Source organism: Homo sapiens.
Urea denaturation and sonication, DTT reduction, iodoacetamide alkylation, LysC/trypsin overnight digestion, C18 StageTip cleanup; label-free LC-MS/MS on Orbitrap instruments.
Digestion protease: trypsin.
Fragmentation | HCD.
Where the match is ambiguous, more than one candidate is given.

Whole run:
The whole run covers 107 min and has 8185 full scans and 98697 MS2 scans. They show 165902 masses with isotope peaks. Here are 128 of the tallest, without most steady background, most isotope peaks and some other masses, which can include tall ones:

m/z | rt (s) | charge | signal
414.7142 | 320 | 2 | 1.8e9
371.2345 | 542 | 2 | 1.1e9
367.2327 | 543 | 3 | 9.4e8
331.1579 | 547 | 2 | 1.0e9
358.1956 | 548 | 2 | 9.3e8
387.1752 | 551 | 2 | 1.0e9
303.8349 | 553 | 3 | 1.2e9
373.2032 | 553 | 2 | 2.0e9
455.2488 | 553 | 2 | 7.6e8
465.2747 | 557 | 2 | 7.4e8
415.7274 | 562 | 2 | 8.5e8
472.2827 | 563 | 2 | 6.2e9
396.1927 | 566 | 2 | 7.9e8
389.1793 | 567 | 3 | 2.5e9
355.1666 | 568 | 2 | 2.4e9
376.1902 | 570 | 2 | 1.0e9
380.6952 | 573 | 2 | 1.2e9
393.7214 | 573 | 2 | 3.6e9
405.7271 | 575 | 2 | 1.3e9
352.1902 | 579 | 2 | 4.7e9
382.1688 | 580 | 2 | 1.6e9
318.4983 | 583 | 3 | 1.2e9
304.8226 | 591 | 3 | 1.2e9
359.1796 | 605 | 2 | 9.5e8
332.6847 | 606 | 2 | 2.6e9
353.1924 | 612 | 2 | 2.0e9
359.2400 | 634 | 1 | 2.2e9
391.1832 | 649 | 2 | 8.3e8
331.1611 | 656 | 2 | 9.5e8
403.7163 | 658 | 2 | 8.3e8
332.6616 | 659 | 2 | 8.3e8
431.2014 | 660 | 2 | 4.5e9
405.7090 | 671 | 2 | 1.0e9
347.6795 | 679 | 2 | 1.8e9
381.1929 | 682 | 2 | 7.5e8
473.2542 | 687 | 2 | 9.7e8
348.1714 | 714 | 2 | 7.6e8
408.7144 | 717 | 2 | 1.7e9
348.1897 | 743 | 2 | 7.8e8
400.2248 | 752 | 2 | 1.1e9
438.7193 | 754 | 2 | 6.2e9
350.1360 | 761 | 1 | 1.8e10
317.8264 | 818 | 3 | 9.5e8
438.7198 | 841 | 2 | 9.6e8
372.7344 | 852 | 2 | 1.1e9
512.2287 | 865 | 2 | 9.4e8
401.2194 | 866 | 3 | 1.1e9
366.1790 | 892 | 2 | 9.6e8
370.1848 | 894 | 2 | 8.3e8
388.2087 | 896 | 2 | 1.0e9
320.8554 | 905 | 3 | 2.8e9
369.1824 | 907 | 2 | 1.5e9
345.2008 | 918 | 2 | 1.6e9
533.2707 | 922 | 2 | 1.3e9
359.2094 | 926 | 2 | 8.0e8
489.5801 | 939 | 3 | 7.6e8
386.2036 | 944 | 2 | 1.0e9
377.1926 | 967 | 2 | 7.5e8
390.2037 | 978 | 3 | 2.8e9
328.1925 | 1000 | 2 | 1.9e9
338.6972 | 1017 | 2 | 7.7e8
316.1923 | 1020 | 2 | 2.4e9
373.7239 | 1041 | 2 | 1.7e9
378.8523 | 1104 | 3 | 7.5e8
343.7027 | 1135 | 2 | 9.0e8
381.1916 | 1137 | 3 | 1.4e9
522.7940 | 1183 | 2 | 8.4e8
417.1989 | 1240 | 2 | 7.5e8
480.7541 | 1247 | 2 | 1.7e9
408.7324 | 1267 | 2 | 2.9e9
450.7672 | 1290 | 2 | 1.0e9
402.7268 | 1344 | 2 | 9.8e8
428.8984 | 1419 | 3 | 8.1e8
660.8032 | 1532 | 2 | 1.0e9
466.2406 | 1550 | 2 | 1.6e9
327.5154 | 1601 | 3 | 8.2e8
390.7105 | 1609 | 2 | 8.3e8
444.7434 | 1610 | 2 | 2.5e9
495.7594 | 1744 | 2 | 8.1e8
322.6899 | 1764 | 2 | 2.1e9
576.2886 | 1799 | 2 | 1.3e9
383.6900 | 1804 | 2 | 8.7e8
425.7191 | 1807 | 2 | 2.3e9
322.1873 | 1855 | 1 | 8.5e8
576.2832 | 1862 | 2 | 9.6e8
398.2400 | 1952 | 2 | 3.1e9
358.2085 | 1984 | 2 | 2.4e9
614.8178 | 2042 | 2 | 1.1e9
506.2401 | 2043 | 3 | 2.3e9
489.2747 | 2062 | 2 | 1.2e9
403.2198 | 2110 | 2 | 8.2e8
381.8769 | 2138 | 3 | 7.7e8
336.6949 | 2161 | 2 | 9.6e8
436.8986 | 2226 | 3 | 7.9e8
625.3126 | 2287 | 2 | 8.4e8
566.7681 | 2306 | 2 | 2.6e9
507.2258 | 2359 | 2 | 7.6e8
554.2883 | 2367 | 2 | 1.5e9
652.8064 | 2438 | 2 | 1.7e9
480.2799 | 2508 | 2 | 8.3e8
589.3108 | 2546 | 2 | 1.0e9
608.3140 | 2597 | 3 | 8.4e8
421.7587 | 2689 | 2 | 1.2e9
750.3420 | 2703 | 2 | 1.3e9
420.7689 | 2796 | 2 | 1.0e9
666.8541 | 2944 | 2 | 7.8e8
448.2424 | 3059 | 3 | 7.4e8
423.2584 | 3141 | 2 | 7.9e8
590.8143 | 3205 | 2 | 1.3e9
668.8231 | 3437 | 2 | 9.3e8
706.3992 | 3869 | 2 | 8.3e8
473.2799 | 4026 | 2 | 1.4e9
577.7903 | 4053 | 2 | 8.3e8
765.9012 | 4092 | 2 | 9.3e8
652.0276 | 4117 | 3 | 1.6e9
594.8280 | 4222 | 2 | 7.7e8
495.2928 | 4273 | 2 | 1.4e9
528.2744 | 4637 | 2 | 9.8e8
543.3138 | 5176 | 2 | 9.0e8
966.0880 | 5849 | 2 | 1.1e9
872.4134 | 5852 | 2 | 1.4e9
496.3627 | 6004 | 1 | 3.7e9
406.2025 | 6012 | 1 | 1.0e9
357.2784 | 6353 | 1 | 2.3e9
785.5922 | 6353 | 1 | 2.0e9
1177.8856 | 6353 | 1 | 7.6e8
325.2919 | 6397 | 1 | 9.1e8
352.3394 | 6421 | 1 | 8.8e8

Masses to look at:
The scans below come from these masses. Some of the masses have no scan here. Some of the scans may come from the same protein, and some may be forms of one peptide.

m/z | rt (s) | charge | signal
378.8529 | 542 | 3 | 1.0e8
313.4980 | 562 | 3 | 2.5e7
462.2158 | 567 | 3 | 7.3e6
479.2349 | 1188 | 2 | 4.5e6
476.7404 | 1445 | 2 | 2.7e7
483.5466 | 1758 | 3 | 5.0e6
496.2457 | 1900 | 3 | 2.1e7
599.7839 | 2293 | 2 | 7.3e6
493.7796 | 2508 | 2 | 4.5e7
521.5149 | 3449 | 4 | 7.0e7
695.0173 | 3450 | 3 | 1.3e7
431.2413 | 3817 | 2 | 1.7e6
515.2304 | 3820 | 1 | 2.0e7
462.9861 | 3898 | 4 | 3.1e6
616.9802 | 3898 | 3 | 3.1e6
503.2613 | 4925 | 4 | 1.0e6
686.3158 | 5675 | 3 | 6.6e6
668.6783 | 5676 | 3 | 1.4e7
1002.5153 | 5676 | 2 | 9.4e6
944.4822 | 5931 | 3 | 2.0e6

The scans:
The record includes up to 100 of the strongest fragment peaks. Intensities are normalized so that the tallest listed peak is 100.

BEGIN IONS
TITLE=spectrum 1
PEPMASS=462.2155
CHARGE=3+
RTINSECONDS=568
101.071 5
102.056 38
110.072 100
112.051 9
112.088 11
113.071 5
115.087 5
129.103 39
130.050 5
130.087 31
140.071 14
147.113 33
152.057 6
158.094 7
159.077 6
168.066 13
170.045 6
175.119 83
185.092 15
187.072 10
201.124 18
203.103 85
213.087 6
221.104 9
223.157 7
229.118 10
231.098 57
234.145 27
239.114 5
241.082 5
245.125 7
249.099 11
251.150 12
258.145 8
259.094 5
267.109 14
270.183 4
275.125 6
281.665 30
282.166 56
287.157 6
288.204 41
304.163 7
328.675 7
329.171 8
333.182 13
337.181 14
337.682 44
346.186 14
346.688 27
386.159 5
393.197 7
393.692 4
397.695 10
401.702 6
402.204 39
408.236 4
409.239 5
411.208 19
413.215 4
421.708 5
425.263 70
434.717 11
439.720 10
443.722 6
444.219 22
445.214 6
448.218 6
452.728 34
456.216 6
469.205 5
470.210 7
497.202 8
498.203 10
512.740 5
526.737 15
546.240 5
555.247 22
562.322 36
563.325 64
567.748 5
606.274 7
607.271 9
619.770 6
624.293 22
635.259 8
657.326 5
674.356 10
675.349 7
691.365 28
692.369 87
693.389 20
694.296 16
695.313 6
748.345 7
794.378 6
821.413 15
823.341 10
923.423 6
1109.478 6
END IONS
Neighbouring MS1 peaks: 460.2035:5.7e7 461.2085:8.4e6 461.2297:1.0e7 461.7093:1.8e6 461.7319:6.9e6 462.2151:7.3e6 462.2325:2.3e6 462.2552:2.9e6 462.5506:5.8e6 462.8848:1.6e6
Fragment matches: 147.113 -> y1 +K; 567.748 -> y9^2+; 624.293 -> y10^2+ +L; 251.150 -> b2 +HL; 794.378 -> b6; 397.695 -> b6^2+; 923.423 -> b7 +E; 526.737 -> b8^2+ +E; 1109.478 -> b9 +G; 555.247 -> b9^2+; 619.770 -> b10^2+ +E; 129.103 -> y1-H2O; 130.087 -> y1-NH3; 258.145 -> y2-H2O; 546.240 -> b9-H2O^2+; 223.157 -> a2; 456.216 -> precursor-H2O^3+; 102.056 -> Imm-E; 110.072 -> Imm-H; 112.088 -> Imm-R-NH3
Proposed peptides: {"HLREEEEEGEK": 0.99}
Source protein: Coiled-coil domain-containing protein 12 (CCDC12, Q8WUD4)

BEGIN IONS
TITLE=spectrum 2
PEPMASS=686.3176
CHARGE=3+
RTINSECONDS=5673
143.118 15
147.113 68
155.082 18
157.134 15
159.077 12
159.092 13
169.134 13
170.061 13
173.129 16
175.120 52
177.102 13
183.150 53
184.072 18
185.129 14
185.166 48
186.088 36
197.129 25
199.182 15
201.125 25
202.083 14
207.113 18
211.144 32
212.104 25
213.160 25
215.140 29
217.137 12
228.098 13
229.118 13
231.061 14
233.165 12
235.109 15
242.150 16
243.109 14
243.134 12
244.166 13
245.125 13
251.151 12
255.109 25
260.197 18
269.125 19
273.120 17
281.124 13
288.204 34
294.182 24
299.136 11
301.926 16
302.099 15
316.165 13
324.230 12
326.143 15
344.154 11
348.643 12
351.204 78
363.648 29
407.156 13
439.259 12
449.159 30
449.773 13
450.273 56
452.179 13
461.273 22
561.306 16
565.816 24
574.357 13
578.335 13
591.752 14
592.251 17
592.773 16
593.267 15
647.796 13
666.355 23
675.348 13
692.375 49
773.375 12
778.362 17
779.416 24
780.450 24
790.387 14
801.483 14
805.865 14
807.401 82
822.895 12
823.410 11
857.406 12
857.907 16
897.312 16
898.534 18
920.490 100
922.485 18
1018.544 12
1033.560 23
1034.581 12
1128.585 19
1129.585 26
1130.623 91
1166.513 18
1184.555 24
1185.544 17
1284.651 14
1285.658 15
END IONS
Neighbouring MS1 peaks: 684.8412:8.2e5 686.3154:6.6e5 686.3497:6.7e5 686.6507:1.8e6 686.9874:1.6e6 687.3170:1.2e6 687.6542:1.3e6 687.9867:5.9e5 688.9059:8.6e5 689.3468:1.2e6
Fragment matches: none made
Proposed peptides: no peptide assigned

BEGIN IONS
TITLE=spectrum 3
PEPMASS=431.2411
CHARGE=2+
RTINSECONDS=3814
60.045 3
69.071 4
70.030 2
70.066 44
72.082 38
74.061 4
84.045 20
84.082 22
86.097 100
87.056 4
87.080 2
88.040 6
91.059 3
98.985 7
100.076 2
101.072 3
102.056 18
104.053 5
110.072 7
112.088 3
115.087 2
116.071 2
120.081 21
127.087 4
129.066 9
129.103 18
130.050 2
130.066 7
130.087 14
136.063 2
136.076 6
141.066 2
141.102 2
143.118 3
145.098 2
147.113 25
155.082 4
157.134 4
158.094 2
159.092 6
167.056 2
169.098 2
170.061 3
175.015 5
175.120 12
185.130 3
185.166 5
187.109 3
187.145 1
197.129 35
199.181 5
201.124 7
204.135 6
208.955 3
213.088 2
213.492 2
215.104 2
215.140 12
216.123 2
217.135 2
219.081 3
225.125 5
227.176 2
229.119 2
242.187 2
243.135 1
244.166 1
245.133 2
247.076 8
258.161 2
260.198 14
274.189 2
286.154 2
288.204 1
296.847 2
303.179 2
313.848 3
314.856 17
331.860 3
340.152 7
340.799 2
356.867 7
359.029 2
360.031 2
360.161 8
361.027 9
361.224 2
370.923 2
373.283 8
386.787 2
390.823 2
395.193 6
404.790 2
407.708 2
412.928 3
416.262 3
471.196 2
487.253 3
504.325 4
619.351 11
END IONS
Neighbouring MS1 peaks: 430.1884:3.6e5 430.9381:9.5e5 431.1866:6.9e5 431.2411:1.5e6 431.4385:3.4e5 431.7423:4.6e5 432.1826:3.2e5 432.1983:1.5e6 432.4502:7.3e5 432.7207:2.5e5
Fragment matches: 147.113 -> y1 +K; 260.198 -> y2 +L; 373.283 -> y3 +L; 504.325 -> y4 +M; 619.351 -> y5 +D; 243.135 -> b2 +EI; 129.103 -> y1-H2O; 130.087 -> y1-NH3; 242.187 -> y2-H2O; 225.125 -> b2-H2O; 340.152 -> b3-H2O; 471.196 -> b4-H2O; 102.056 -> a1; 215.140 -> a2; 360.161 -> int IDM; 84.045 -> Imm-E-H2O; 84.082 -> Imm-K-NH3; 86.097 -> Imm-L/I; 88.040 -> Imm-D; 104.053 -> Imm-M
Proposed peptides: {"EIDMLLK": 0.85}
Source protein: Programmed cell death protein 4 (PDCD4, Q53EL6)

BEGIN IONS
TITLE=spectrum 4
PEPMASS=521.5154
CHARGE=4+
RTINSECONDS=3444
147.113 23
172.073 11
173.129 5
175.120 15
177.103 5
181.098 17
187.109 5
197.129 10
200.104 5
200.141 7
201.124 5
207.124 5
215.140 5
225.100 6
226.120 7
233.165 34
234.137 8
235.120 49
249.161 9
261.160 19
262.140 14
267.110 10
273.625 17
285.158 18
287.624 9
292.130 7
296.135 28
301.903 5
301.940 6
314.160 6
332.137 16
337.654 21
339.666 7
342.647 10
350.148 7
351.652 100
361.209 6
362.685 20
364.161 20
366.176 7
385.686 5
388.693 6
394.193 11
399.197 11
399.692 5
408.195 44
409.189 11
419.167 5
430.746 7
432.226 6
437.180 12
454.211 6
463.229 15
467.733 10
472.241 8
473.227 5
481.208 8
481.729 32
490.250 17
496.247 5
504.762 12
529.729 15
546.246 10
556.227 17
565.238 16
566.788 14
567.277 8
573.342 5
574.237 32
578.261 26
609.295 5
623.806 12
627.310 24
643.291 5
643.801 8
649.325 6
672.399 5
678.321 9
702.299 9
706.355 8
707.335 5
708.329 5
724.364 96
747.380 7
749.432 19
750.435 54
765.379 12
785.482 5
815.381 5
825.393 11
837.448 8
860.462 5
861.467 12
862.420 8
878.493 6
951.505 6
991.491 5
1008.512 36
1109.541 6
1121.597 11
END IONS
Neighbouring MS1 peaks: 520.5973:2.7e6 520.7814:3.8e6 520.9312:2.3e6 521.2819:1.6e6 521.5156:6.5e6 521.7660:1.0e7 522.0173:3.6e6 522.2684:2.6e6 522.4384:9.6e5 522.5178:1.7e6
Fragment matches: 147.113 -> y1 +K; 262.140 -> y2 +D; 361.209 -> y3 +V; 490.250 -> y4 +E; 627.310 -> y5 +H; 314.160 -> y5^2+; 724.364 -> y6 +P; 362.685 -> y6^2+; 837.448 -> y7 +L; 951.505 -> y8 +N; 1008.512 -> y9 +G; 504.762 -> y9^2+; 1121.597 -> y10 +I; 649.325 -> y17^3+; 235.120 -> b2 +HP; 350.148 -> b3 +D; 437.180 -> b4 +S; 574.237 -> b5 +H; 287.624 -> b5^2+; 702.299 -> b6 +Q; 351.652 -> b6^2+; 815.381 -> b7 +L; 408.195 -> b7^2+; 481.729 -> b8^2+ +F; 566.788 -> b10^2+ +IG; 623.806 -> b11^2+ +N; 472.241 -> y4-H2O; 473.227 -> y4-NH3; 609.295 -> y5-H2O; 706.355 -> y6-H2O; 707.335 -> y6-NH3; 467.733 -> y8-NH3^2+; 991.491 -> y9-NH3; 496.247 -> y9-NH3^2+; 332.137 -> b3-H2O; 419.167 -> b4-H2O; 556.227 -> b5-H2O; 342.647 -> b6-H2O^2+; 207.124 -> a2; 546.246 -> a5; 172.073 -> int GN; 225.100 -> int SH; 233.165 -> int LF-CO; 261.160 -> int LF; 267.110 -> int HE; 285.158 -> int IGN; 364.161 -> int PHE; 366.176 -> int HEV; 432.226 -> int FIGN; 463.229 -> int PHEV; 481.208 -> int HEVD; 565.238 -> int PDSHQ; 578.261 -> int PHEVD; 678.321 -> int PDSHQL
Proposed peptides: {"HPDSHQLFIGNLPHEVDK": 0.99}
Source protein: Ras GTPase-activating protein-binding protein 1 (G3BP1, Q13283)

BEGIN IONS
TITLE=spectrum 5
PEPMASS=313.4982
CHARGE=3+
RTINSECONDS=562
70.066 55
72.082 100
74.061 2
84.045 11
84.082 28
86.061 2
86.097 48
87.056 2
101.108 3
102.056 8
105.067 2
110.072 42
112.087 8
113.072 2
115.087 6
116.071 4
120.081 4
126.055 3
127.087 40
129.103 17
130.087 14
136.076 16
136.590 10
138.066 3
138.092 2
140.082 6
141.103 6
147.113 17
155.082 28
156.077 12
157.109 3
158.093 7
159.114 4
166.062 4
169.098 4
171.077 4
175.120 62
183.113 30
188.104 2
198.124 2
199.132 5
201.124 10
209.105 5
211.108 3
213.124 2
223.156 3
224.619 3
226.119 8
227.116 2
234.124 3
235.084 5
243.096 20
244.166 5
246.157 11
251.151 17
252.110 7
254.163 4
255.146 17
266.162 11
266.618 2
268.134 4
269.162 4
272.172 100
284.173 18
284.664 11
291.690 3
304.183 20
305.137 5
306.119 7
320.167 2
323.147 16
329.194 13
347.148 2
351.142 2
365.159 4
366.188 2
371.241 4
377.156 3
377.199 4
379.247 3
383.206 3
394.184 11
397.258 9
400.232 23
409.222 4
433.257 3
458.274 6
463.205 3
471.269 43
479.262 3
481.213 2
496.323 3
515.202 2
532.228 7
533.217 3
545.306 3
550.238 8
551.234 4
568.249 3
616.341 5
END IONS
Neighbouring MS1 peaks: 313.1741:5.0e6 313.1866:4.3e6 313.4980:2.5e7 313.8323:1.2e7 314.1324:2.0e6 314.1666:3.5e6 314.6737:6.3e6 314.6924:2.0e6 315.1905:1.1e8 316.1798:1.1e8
Fragment matches: 175.120 -> y1 +R; 272.172 -> y2 +P; 136.590 -> y2^2+; 371.241 -> y3 +V; 458.274 -> y4 +S; 545.306 -> y5 +S; 616.341 -> y6 +A; 323.147 -> b3 +ANH; 394.184 -> b4 +A; 481.213 -> b5 +S; 568.249 -> b6 +S; 157.109 -> y1-H2O; 254.163 -> y2-H2O; 255.146 -> y2-NH3; 305.137 -> b3-H2O; 306.119 -> b3-NH3; 377.156 -> b4-NH3; 463.205 -> b5-H2O; 550.238 -> b6-H2O; 158.093 -> a2; 366.188 -> a4; 209.105 -> int HA; 252.110 -> int NH; 70.066 -> Imm-P; 72.082 -> Imm-V; 87.056 -> Imm-N; 110.072 -> Imm-H; 112.087 -> Imm-R-NH3
Proposed peptides: {"ANHASSVPR": 0.99}
Source protein: Platelet endothelial cell adhesion molecule (PECAM1, P16284)

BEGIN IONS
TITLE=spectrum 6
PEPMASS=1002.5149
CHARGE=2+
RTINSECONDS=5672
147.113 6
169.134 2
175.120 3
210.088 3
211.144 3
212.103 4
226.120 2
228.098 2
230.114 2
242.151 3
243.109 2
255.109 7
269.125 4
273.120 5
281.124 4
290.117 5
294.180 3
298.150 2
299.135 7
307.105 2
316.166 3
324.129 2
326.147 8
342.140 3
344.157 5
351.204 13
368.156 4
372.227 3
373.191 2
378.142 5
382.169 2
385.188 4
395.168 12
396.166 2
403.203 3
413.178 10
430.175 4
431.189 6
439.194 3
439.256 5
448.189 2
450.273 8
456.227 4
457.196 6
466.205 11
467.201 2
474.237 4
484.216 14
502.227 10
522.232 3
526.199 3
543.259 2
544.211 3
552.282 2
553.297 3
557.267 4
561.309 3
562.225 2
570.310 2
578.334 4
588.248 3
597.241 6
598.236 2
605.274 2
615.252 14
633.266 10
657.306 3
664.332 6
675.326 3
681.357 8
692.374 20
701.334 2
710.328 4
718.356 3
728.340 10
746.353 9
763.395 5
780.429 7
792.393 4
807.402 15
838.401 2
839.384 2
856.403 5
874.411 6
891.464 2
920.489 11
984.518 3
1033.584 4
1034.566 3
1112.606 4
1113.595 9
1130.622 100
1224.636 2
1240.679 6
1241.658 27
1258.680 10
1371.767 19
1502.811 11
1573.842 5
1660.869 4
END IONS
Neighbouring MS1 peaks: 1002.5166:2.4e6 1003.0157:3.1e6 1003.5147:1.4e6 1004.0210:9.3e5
Fragment matches: 147.113 -> y1 +K; 294.180 -> y2 +F; 351.204 -> y3 +G; 450.273 -> y4 +V; 578.334 -> y5 +Q; 692.374 -> y6 +N; 807.402 -> y7 +D; 920.489 -> y8 +L; 1130.622 -> y10 +PL; 1258.680 -> y11 +Q; 1371.767 -> y12 +L; 1502.811 -> y13 +M; 1573.842 -> y14 +A; 1660.869 -> y15 +S; 273.120 -> b4; 344.157 -> b5 +A; 431.189 -> b6 +S; 502.227 -> b7 +A; 633.266 -> b8 +M; 746.353 -> b9 +L; 874.411 -> b10 +Q; 561.309 -> y5-NH3; 1112.606 -> y10-H2O; 1113.595 -> y10-NH3; 1240.679 -> y11-H2O; 1241.658 -> y11-NH3; 255.109 -> b4-H2O; 326.147 -> b5-H2O; 413.178 -> b6-H2O; 484.216 -> b7-H2O; 615.252 -> b8-H2O; 728.340 -> b9-H2O; 856.403 -> b10-H2O; 605.274 -> a8; 718.356 -> a9; 211.144 -> int PL; 212.103 -> int ASA-H2O; 226.120 -> int QP; 230.114 -> int ASA; 242.151 -> int LQ; 243.109 -> int NQ; 290.117 -> int SAM; 373.191 -> int MLQ; 403.203 -> int SAML; 439.256 -> int PLLD; 553.297 -> int PLLDN; 681.357 -> int PLLDNQ
Proposed peptides: {"AGGSASAMLQPLLDNQVGFK": 0.99}
Source protein: Proteasome subunit beta type-1 (PSMB1, P20618)

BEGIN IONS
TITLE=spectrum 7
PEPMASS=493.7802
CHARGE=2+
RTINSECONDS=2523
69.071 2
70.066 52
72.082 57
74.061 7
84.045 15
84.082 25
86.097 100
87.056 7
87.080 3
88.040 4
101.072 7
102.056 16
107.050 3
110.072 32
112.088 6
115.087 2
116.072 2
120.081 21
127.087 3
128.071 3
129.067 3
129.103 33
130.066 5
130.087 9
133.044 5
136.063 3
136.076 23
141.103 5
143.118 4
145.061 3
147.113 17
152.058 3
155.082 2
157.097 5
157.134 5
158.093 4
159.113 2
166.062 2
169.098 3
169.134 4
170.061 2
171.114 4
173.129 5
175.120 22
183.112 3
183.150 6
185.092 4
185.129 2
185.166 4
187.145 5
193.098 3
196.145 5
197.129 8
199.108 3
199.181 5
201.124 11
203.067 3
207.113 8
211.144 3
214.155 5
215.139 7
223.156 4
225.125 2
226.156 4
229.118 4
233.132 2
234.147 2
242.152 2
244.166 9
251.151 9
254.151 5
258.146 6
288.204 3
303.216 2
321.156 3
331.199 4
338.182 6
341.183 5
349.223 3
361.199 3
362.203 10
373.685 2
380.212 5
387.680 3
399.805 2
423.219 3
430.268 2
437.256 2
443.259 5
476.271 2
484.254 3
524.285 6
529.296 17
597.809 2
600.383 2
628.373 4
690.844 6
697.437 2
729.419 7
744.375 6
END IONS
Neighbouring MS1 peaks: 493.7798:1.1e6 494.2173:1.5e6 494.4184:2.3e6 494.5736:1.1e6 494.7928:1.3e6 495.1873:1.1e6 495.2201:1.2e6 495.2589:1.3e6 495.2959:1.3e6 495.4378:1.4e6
Fragment matches: 147.113 -> y1 +K; 244.166 -> y2 +P; 331.199 -> y3 +S; 529.296 -> y5 +PT; 628.373 -> y6 +V; 729.419 -> y7 +T; 145.061 -> b2 +SG; 258.146 -> b3 +L; 129.103 -> y1-H2O; 130.087 -> y1-NH3; 226.156 -> y2-H2O; 341.183 -> b4-H2O; 70.066 -> Imm-P; 72.082 -> Imm-V; 74.061 -> Imm-T; 84.082 -> Imm-K-NH3; 86.097 -> Imm-L/I
Proposed peptides: {"SGLTVPTSPK": 0.99}
Source protein: Programmed cell death protein 4 (PDCD4, Q53EL6)

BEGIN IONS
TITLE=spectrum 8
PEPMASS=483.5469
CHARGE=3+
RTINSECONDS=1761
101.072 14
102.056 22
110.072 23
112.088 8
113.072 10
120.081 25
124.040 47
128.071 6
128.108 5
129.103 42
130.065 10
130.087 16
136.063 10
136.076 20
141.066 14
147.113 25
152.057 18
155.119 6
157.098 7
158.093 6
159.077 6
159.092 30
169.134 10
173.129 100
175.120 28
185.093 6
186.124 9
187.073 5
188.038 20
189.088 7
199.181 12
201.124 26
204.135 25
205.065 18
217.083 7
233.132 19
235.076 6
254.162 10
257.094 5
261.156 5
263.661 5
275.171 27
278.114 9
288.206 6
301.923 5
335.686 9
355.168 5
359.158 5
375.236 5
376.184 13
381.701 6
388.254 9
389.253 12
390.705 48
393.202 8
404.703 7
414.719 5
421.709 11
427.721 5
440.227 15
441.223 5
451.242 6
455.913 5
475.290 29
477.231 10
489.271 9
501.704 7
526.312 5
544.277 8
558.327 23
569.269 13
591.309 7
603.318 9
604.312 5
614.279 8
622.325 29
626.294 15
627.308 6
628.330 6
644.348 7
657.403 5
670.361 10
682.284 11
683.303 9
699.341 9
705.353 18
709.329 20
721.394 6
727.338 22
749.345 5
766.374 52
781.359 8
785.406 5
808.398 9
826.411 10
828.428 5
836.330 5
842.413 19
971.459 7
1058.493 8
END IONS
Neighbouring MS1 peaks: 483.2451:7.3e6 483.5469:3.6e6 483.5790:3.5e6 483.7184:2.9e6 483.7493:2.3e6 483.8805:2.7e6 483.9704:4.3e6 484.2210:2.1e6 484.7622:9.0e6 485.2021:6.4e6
Fragment matches: 175.120 -> y1 +R; 288.206 -> y2 +I; 389.253 -> y3 +T; 526.312 -> y4 +H; 263.661 -> y4^2+; 670.361 -> y6 +GS; 335.686 -> y6^2+; 393.202 -> y7^2+ +N(+0.98); 842.413 -> y8 +G; 421.709 -> y8^2+; 971.459 -> y9 +E; 1058.493 -> y10 +S; 205.065 -> b2 +GM(+15.99); 158.093 -> y1-NH3; 186.124 -> y3-H2O^2+; 477.231 -> y9-H2O^2+; 614.279 -> y11-NH3^2+; 141.066 -> b2-CH4SO; 102.056 -> Imm-E; 110.072 -> Imm-H; 112.088 -> Imm-R-NH3; 159.092 -> Imm-W
Proposed peptides: {"GM(+15.99)WSEGN(+0.98)GSHTIR": 0.99}
Source protein: Staphylococcal nuclease domain-containing protein 1 (SND1, Q7KZF4)

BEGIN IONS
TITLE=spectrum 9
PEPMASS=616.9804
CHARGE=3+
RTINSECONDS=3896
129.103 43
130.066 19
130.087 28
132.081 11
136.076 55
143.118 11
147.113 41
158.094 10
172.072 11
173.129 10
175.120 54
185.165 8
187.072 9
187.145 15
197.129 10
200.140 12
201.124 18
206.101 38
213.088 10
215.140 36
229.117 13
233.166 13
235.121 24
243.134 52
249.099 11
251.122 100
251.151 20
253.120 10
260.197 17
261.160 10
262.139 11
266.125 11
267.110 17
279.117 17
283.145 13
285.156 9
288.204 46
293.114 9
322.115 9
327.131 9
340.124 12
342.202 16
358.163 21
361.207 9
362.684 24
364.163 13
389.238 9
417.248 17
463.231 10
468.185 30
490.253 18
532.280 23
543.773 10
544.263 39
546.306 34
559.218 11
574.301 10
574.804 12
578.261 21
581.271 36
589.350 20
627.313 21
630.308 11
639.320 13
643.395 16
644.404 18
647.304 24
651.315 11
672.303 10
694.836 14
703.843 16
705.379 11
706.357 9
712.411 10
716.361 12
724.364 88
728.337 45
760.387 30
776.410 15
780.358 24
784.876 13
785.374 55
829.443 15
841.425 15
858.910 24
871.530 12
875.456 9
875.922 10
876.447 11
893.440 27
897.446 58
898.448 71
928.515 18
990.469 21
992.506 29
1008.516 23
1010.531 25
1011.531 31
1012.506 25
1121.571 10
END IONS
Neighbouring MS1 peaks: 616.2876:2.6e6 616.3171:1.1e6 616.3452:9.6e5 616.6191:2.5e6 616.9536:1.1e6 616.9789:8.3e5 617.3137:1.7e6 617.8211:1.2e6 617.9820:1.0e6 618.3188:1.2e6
Relative to scan 4, this peptide measures about 234.11 Da lighter. The peaks in common include scan 4's y1, y2, y3, y4, y5, y6, y6^2+ and y9. Shifted by that mass: that scan's b5 to 340.124 (b3 here), b6 to 468.185 (b4 here), b7 to 581.271 (b5 here).
Fragment matches: 147.113 -> y1 +K; 262.139 -> y2 +D; 361.207 -> y3 +V; 490.253 -> y4 +E; 627.313 -> y5 +H; 724.364 -> y6 +P; 362.684 -> y6^2+; 1008.516 -> y9 +GNL; 340.124 -> b3 +DSH; 468.185 -> b4 +Q; 581.271 -> b5 +L; 728.337 -> b6 +F; 841.425 -> b7 +I; 898.448 -> b8 +G; 129.103 -> y1-H2O; 130.087 -> y1-NH3; 706.357 -> y6-H2O; 322.115 -> b3-H2O; 285.156 -> int IGN; 364.163 -> int PHE; 463.231 -> int PHEV; 578.261 -> int PHEVD
Proposed peptides: {"DSHQLFIGNLPHEVDK": 0.99}
Source protein: Ras GTPase-activating protein-binding protein 1 (G3BP1, Q13283)

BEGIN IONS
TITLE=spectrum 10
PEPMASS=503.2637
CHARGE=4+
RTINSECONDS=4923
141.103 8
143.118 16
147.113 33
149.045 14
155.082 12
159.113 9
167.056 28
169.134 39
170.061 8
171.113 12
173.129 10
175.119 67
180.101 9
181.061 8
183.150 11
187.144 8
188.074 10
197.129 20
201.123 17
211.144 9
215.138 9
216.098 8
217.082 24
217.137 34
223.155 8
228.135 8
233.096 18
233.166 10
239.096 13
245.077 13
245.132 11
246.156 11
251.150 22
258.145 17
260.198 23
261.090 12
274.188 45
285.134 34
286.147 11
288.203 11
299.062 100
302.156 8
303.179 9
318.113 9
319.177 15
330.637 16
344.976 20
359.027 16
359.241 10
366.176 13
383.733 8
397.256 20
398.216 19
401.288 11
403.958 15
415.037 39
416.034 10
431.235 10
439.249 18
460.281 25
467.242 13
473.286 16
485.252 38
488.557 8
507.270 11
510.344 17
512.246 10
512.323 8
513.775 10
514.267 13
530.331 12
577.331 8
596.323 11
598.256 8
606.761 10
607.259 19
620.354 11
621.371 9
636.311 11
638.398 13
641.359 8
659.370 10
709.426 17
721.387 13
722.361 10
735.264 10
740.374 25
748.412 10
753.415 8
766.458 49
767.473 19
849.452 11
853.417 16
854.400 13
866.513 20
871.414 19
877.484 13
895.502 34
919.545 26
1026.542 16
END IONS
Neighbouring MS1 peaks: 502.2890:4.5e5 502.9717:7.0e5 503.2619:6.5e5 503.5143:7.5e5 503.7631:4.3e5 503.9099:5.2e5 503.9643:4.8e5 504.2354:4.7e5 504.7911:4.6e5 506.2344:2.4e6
Fragment matches: 147.113 -> y1 +K; 260.198 -> y2 +I; 397.256 -> y3 +H; 510.344 -> y4 +L; 638.398 -> y5 +Q; 766.458 -> y7 +GA; 383.733 -> y7^2+; 895.502 -> y8 +E; 1026.542 -> y9 +M; 513.775 -> y9^2+; 403.958 -> y15^4+; 285.134 -> b2 +FH; 398.216 -> b3 +I; 485.252 -> b4 +S; 740.374 -> b7 +PTG; 871.414 -> b8 +M; 621.371 -> y5-NH3; 877.484 -> y8-H2O; 439.249 -> y8-H2O^2+; 467.242 -> b4-H2O; 722.361 -> b7-H2O; 302.156 -> int GMI; 318.113 -> int MEG
Proposed peptides: {"FHISPTGMIMEGAQLHIK": 0.99}
Source protein: Platelet endothelial cell adhesion molecule (PECAM1, P16284)

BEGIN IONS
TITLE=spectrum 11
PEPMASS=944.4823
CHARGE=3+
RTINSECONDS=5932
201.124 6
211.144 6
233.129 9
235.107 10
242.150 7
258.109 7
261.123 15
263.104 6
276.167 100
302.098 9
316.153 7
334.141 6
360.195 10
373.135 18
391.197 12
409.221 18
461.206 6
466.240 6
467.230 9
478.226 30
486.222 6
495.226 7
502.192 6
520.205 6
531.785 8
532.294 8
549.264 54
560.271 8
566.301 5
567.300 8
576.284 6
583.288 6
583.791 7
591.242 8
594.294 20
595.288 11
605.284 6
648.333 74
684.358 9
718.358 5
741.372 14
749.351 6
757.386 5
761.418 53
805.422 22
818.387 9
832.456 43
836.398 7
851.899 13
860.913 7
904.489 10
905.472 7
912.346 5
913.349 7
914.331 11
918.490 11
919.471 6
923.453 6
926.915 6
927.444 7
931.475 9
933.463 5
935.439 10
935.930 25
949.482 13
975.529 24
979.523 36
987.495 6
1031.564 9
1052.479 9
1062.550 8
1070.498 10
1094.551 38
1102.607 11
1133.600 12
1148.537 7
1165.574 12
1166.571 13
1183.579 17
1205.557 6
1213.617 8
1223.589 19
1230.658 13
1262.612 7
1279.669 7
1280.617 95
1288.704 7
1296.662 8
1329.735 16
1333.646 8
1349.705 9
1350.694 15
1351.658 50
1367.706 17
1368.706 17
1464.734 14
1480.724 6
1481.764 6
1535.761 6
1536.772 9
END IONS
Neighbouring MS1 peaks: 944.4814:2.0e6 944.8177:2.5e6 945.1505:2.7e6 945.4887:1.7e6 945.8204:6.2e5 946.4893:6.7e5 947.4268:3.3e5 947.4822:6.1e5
Fragment matches: 276.167 -> y2 +TR; 391.197 -> y3 +D; 478.226 -> y4 +S; 549.264 -> y5 +A; 648.333 -> y6 +V; 761.418 -> y7 +I; 832.456 -> y8 +A; 979.523 -> y9 +F; 1094.551 -> y10 +D; 1223.589 -> y11 +E; 1280.617 -> y12 +G; 1351.658 -> y13 +A; 1464.734 -> y14 +I; 1535.761 -> y15 +A; 235.107 -> b2 +FS; 495.226 -> b4 +PY; 594.294 -> b5 +V; 741.372 -> b6 +F; 1070.498 -> b10; 1183.579 -> b11 +I; 1296.662 -> b12 +L; 1367.706 -> b13 +A; 461.206 -> y4-NH3; 316.153 -> y6-NH3^2+; 1262.612 -> y12-H2O; 1333.646 -> y13-H2O; 576.284 -> b5-H2O; 1052.479 -> b10-H2O; 1165.574 -> b11-H2O; 1349.705 -> b13-H2O; 467.230 -> a4; 566.301 -> a5; 233.129 -> int PY-CO; 242.150 -> int IAG; 258.109 -> int AGE; 261.123 -> int PY; 263.104 -> int DF; 302.098 -> int GED; 334.141 -> int DFA; 360.195 -> int PYV; 373.135 -> int AGED; 1166.571 -> b11-H2O isotope; 1368.706 -> b13 isotope; 1536.772 -> y15 isotope
Proposed peptides: {"FSPYVFNGGTILAIAGEDFAIVASDTR": 0.99}
Source protein: Proteasome subunit beta type-1 (PSMB1, P20618)
Another precursor seems to contribute: VDTMIVQAISLLDDLDK (2+), giving 605.284 -> y5; 1031.564 -> y9; 1102.607 -> y10; 1230.658 -> y11; 1329.735 -> y12

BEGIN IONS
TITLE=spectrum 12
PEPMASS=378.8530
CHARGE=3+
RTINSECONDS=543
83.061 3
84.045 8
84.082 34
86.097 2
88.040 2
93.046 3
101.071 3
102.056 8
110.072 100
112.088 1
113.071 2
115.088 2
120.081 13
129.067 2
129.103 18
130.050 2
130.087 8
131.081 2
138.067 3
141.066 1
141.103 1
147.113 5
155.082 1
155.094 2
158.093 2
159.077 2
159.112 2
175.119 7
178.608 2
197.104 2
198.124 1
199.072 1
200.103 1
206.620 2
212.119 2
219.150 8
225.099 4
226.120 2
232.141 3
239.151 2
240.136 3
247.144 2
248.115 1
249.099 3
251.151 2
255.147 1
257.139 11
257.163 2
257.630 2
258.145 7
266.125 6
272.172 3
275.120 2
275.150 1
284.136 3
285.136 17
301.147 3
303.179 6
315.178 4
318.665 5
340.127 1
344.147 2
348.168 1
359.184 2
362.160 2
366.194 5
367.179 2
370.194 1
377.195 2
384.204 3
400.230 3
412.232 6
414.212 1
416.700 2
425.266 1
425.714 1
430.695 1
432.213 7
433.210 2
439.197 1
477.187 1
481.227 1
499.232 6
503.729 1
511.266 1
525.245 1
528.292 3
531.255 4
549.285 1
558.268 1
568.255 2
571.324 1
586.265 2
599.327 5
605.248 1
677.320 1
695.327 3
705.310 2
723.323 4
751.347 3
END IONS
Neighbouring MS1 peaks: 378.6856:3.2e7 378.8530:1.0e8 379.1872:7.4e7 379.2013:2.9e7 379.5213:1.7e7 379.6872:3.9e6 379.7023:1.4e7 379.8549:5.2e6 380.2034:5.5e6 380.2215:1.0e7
Fragment matches: 147.113 -> y1 +K; 412.232 -> y3 +HQ; 206.620 -> y3^2+; 549.285 -> y4 +H; 275.150 -> y4^2+; 318.665 -> y5^2+ +S; 751.347 -> y6 +D; 425.714 -> y7^2+ +V; 285.136 -> b2 +HF; 384.204 -> b3 +V; 499.232 -> b4 +D; 586.265 -> b5 +S; 723.323 -> b6 +H; 430.695 -> b7^2+ +H; 129.103 -> y1-H2O; 130.087 -> y1-NH3; 257.163 -> y2-H2O; 258.145 -> y2-NH3; 366.194 -> b3-H2O; 568.255 -> b5-H2O; 705.310 -> b6-H2O; 257.139 -> a2; 558.268 -> a5; 695.327 -> a6; 197.104 -> int SH-CO; 219.150 -> int FV-CO; 225.099 -> int SH; 247.144 -> int FV; 266.125 -> int HQ; 340.127 -> int DSH; 344.147 -> int SHH-H2O; 362.160 -> int SHH; 439.197 -> int VDSH; 477.187 -> int DSHH; 84.045 -> Imm-Q-NH3; 84.082 -> Imm-K-NH3; 88.040 -> Imm-D; 101.071 -> Imm-Q; 110.072 -> Imm-H; 120.081 -> Imm-F
Proposed peptides: {"HFVDSHHQK": 0.99}
Source protein: Staphylococcal nuclease domain-containing protein 1 (SND1, Q7KZF4)

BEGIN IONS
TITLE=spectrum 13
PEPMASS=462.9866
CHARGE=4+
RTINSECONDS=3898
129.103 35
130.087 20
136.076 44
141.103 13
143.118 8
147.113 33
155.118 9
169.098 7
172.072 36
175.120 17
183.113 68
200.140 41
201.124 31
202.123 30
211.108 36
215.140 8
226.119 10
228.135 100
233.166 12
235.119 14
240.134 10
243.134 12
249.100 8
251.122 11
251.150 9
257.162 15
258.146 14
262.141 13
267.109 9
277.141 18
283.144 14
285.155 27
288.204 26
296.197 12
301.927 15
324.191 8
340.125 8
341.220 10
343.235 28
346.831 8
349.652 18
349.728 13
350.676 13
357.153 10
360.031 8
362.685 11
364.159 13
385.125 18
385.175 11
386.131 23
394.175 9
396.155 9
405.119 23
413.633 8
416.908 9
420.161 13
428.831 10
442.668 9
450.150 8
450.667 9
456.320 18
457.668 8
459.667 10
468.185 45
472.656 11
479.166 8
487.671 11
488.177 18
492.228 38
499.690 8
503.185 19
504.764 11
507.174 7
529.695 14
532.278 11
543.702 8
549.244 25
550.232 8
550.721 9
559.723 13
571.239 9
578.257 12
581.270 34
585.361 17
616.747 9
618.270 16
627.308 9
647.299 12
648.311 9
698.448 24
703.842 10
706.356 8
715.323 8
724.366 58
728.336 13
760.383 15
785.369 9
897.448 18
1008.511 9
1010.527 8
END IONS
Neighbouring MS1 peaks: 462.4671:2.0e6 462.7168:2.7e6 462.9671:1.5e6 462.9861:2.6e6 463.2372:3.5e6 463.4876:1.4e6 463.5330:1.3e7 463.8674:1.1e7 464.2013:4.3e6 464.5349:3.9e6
Same neutral mass as scan 9, at another charge and at about the same time. Recurring here: that scan's b5, b6, y1, y2, y5, y6, y6^2+ and y9.
Fragment matches: 147.113 -> y1 +K; 262.141 -> y2 +D; 627.308 -> y5 +HEV; 724.366 -> y6 +P; 362.685 -> y6^2+; 1008.511 -> y9 +GNL; 504.764 -> y9^2+; 340.125 -> b3 +DSH; 468.185 -> b4 +Q; 581.270 -> b5 +L; 728.336 -> b6 +F; 129.103 -> y1-H2O; 130.087 -> y1-NH3; 706.356 -> y6-H2O
Proposed peptides: {"DSHQLFIGNLPHEVDK": 0.99}
Source protein: Ras GTPase-activating protein-binding protein 1 (G3BP1, Q13283)

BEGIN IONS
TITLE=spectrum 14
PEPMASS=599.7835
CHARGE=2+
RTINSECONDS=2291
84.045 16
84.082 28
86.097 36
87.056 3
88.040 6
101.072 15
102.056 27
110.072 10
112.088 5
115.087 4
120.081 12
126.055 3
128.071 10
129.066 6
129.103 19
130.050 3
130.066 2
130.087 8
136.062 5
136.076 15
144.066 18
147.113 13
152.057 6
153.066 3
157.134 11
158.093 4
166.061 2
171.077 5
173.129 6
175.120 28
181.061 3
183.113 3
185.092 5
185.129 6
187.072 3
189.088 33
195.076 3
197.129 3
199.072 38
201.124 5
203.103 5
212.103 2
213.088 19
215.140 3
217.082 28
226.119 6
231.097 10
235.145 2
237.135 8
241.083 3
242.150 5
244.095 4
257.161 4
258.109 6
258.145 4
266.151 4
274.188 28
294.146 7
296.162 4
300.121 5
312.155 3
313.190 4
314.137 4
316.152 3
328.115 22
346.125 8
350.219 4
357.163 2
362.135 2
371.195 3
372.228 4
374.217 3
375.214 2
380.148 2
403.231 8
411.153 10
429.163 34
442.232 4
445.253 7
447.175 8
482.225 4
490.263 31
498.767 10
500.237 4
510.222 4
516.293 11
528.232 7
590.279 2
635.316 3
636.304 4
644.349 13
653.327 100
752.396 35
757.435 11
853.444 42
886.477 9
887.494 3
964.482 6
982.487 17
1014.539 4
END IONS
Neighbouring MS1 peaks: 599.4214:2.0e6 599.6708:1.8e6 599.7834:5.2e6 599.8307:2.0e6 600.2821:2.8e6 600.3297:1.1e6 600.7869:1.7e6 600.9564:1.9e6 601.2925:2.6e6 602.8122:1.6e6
Fragment matches: 175.120 -> y1 +R; 274.188 -> y2 +V; 403.231 -> y3 +E; 490.263 -> y4 +S; 653.327 -> y5 +Y; 752.396 -> y6 +V; 853.444 -> y7 +T; 982.487 -> y8 +E; 217.082 -> b2 +DT; 346.125 -> b3 +E; 447.175 -> b4 +T; 158.093 -> y1-NH3; 257.161 -> y2-NH3; 635.316 -> y5-H2O; 636.304 -> y5-NH3; 964.482 -> y8-H2O; 199.072 -> b2-H2O; 328.115 -> b3-H2O; 429.163 -> b4-H2O; 528.232 -> b5-H2O; 88.040 -> a1; 189.088 -> a2; 173.129 -> int TV-CO; 183.113 -> int TV-H2O; 201.124 -> int TV; 203.103 -> int TE-CO; 213.088 -> int TE-H2O; 231.097 -> int TE; 316.152 -> int SEV; 362.135 -> int YSE-H2O; 380.148 -> int YSE; 84.045 -> Imm-E-H2O; 102.056 -> Imm-E; 112.088 -> Imm-R-NH3; 136.076 -> Imm-Y
Proposed peptides: {"DTETVYSEVR": 0.99}
Source protein: Platelet endothelial cell adhesion molecule (PECAM1, P16284)

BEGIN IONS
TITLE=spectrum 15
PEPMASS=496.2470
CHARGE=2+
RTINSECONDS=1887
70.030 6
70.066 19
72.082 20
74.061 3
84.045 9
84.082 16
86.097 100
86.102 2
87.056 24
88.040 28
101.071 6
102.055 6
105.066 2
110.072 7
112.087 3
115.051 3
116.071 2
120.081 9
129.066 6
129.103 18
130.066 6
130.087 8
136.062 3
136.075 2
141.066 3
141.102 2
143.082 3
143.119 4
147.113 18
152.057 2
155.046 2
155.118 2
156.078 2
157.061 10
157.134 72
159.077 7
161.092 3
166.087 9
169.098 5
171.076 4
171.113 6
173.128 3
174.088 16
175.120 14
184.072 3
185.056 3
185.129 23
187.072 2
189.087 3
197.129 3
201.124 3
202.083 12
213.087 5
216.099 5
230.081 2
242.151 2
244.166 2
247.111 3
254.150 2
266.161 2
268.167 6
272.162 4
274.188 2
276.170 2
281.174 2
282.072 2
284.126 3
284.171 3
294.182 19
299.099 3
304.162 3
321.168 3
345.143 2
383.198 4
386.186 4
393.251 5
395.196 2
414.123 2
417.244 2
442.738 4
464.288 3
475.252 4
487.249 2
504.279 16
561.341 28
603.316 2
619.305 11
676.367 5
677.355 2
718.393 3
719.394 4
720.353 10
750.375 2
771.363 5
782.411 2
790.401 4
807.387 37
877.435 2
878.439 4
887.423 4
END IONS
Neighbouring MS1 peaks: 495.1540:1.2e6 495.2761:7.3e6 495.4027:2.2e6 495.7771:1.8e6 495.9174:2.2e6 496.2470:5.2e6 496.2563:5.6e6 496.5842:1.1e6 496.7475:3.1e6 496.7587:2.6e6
Fragment matches: 147.113 -> y1 +K; 294.182 -> y2 +F; 393.251 -> y3 +V; 464.288 -> y4 +A; 561.341 -> y5 +P; 281.174 -> y5^2+; 676.367 -> y6 +D; 202.083 -> b2 +NS; 129.103 -> y1-H2O; 130.087 -> y1-NH3; 276.170 -> y2-H2O; 184.072 -> b2-H2O; 185.056 -> b2-NH3; 299.099 -> b3-NH3; 414.123 -> b4-NH3; 87.056 -> a1; 174.088 -> a2; 268.167 -> int PAV; 284.126 -> int DPA; 70.066 -> Imm-P; 72.082 -> Imm-V; 84.082 -> Imm-K-NH3; 88.040 -> Imm-D; 120.081 -> Imm-F
Proposed peptides: {"NSNDPAVFK": 0.99}
Source protein: Platelet endothelial cell adhesion molecule (PECAM1, P16284)

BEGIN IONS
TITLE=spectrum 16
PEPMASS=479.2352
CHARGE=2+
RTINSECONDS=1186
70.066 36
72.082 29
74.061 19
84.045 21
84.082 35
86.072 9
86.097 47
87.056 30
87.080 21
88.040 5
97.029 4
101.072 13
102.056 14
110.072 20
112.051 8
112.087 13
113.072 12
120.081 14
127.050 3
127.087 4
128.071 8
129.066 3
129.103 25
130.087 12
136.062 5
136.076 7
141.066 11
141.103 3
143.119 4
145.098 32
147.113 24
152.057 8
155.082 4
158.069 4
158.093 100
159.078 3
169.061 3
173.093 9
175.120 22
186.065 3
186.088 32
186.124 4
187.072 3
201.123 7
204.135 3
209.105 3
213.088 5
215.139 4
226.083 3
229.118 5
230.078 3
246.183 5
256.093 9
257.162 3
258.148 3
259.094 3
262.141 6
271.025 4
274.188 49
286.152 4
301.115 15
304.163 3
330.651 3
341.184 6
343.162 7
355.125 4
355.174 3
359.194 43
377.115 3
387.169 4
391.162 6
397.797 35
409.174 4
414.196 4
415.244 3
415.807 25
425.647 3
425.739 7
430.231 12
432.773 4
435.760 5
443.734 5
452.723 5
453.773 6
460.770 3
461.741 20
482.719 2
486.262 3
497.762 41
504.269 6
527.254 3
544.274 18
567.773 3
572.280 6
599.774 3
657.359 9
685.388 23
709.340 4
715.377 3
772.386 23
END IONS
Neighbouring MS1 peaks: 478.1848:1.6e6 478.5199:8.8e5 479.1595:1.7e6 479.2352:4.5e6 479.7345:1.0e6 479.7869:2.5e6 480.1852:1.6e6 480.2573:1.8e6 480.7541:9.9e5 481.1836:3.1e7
Fragment matches: 147.113 -> y1 +K; 262.141 -> y2 +D; 359.194 -> y3 +P; 430.231 -> y4 +A; 544.274 -> y5 +N; 657.359 -> y6 +I; 772.386 -> y7 +D; 186.088 -> b2 +(+57.02)-GA; 301.115 -> b3 +D; 414.196 -> b4 +I; 129.103 -> y1-H2O; 130.087 -> y1-NH3; 341.184 -> y3-H2O; 87.056 -> a1; 158.093 -> a2; 343.162 -> int DIN; 70.066 -> Imm-P; 84.082 -> Imm-K-NH3; 86.097 -> Imm-L/I; 88.040 -> Imm-D
Proposed peptides: {"(+57.02)-GADINAPDK": 0.70}
Source protein: Myotrophin (MTPN, P58546), if the peptide is right

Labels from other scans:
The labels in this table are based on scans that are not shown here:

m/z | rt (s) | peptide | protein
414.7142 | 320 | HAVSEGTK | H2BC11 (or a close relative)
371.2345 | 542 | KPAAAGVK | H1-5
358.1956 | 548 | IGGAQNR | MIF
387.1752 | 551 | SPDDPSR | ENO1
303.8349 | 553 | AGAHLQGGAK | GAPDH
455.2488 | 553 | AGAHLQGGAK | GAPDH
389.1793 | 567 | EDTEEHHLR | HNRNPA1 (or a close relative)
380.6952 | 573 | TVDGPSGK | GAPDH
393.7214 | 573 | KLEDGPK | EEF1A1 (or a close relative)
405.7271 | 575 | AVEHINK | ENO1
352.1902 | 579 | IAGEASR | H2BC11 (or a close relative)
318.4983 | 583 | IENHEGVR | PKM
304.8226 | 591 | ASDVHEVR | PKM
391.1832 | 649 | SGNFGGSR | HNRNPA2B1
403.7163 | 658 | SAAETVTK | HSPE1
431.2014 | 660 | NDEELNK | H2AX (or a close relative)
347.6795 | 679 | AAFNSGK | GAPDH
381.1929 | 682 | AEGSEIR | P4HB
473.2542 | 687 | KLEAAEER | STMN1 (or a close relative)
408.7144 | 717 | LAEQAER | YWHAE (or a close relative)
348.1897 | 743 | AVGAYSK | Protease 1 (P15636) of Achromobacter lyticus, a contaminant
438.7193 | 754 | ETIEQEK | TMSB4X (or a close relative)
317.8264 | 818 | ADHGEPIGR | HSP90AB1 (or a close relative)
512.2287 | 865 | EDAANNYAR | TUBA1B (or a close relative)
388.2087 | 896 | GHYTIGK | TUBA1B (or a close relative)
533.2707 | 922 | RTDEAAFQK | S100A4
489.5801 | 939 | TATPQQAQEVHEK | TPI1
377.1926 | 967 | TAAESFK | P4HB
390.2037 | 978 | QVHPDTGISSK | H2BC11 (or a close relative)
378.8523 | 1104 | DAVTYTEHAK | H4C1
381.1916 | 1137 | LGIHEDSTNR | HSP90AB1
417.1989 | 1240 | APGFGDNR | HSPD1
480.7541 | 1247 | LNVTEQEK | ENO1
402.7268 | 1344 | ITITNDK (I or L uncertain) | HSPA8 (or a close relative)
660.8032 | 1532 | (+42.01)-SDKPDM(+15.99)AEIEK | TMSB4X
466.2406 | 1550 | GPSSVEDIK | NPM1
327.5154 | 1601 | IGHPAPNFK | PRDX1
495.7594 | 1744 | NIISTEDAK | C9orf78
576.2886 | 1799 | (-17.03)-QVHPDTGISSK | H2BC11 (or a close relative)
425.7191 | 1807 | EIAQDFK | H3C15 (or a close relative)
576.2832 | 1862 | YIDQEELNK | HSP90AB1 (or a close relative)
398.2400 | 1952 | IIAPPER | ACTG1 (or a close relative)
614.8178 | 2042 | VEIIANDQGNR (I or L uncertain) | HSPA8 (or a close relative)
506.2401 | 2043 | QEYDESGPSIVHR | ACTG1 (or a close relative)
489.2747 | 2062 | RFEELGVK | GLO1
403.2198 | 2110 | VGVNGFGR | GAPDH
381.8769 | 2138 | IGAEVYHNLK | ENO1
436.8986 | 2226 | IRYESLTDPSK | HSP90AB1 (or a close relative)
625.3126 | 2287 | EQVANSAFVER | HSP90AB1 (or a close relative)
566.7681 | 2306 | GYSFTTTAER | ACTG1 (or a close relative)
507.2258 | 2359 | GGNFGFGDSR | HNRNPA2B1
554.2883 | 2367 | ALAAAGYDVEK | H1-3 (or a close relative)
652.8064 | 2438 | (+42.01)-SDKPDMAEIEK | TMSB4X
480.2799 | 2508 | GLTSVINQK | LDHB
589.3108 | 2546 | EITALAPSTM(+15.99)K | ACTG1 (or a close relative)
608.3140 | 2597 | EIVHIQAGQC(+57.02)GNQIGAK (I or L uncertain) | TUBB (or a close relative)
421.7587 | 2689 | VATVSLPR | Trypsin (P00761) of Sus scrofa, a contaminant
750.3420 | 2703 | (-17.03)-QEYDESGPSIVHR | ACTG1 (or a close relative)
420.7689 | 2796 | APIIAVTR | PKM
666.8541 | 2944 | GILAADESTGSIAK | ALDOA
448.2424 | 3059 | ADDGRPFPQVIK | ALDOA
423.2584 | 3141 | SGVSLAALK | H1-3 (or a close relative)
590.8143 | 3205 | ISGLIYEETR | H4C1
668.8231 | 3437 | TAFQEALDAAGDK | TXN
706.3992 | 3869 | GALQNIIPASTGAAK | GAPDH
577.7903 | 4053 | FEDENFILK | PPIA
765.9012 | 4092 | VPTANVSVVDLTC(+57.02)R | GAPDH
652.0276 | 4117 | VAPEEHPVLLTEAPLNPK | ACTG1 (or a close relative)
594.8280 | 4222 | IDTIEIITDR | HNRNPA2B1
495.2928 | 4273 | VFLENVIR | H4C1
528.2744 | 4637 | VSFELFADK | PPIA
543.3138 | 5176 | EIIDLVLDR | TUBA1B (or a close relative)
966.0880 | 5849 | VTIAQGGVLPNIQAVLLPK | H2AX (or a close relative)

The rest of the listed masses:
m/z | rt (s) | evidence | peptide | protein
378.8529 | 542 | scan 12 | HFVDSHHQK | SND1
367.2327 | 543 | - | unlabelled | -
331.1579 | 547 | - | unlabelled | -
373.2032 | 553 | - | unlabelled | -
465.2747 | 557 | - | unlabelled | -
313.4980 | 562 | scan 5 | ANHASSVPR | PECAM1
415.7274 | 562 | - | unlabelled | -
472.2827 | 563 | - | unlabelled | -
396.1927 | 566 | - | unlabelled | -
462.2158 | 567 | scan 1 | HLREEEEEGEK | CCDC12
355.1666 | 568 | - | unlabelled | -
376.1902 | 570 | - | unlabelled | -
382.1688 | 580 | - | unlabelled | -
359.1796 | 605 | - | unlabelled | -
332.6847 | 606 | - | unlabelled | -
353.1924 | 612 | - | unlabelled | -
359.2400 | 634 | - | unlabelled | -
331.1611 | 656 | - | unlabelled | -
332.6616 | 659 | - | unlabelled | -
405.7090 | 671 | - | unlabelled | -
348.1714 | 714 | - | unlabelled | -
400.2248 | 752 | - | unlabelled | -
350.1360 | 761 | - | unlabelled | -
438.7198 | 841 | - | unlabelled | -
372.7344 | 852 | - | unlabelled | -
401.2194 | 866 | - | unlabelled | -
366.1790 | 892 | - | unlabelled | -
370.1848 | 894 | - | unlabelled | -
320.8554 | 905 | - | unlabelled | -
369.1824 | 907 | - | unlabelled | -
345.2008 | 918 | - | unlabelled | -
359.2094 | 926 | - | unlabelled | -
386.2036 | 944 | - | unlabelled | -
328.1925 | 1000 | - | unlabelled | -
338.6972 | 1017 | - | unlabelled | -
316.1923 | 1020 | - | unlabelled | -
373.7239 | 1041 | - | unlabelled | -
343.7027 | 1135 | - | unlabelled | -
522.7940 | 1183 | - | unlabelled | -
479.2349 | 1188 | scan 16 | (+57.02)-GADINAPDK (uncertain) | MTPN, if the peptide is right
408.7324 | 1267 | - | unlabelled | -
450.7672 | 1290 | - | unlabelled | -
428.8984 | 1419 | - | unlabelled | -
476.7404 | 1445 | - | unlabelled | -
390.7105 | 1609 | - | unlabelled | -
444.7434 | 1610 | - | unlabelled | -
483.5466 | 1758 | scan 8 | GM(+15.99)WSEGN(+0.98)GSHTIR | SND1
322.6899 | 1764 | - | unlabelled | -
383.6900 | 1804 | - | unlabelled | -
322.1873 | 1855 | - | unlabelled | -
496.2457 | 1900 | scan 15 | NSNDPAVFK | PECAM1
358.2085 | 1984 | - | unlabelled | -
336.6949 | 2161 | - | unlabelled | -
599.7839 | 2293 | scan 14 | DTETVYSEVR | PECAM1
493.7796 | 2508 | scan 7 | SGLTVPTSPK | PDCD4
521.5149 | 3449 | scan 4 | HPDSHQLFIGNLPHEVDK | G3BP1
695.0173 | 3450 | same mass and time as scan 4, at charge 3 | HPDSHQLFIGNLPHEVDK | G3BP1
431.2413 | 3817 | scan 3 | EIDMLLK | PDCD4
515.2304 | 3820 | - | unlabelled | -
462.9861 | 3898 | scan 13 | DSHQLFIGNLPHEVDK | G3BP1
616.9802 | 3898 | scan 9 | DSHQLFIGNLPHEVDK | G3BP1
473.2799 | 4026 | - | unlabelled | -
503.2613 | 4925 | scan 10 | FHISPTGMIMEGAQLHIK | PECAM1
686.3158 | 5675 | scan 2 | unlabelled | -
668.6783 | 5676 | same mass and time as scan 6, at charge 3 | AGGSASAMLQPLLDNQVGFK | PSMB1
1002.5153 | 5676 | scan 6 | AGGSASAMLQPLLDNQVGFK | PSMB1
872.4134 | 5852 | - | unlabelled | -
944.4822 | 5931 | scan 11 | FSPYVFNGGTILAIAGEDFAIVASDTR | PSMB1
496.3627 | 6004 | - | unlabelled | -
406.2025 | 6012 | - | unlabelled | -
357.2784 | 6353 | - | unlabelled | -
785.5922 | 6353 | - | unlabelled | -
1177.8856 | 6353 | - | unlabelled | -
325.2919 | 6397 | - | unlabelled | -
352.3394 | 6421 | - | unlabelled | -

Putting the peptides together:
- Scans 3 and 7: 2 peptides of Programmed cell death protein 4 (PDCD4, Q53EL6). These scans cover residues 87-96 and 330-336 of its 469 residues.
- Scans 4, 9 and 13: 2 peptides of Ras GTPase-activating protein-binding protein 1 (G3BP1, Q13283). These scans cover residues 336-353 of its 466 residues.
- Scans 5, 10, 14 and 15: 4 peptides of Platelet endothelial cell adhesion molecule (PECAM1, P16284). These scans cover residues 238-255, 457-465, 578-586 and 708-717 of its 738 residues.
- Scans 6 and 11: 2 peptides of Proteasome subunit beta type-1 (PSMB1, P20618). These scans cover residues 30-56 and 165-184 of its 241 residues.
- Scans 8 and 12: 2 peptides of Staphylococcal nuclease domain-containing protein 1 (SND1, Q7KZF4). These scans cover residues 162-174 and 185-193 of its 910 residues.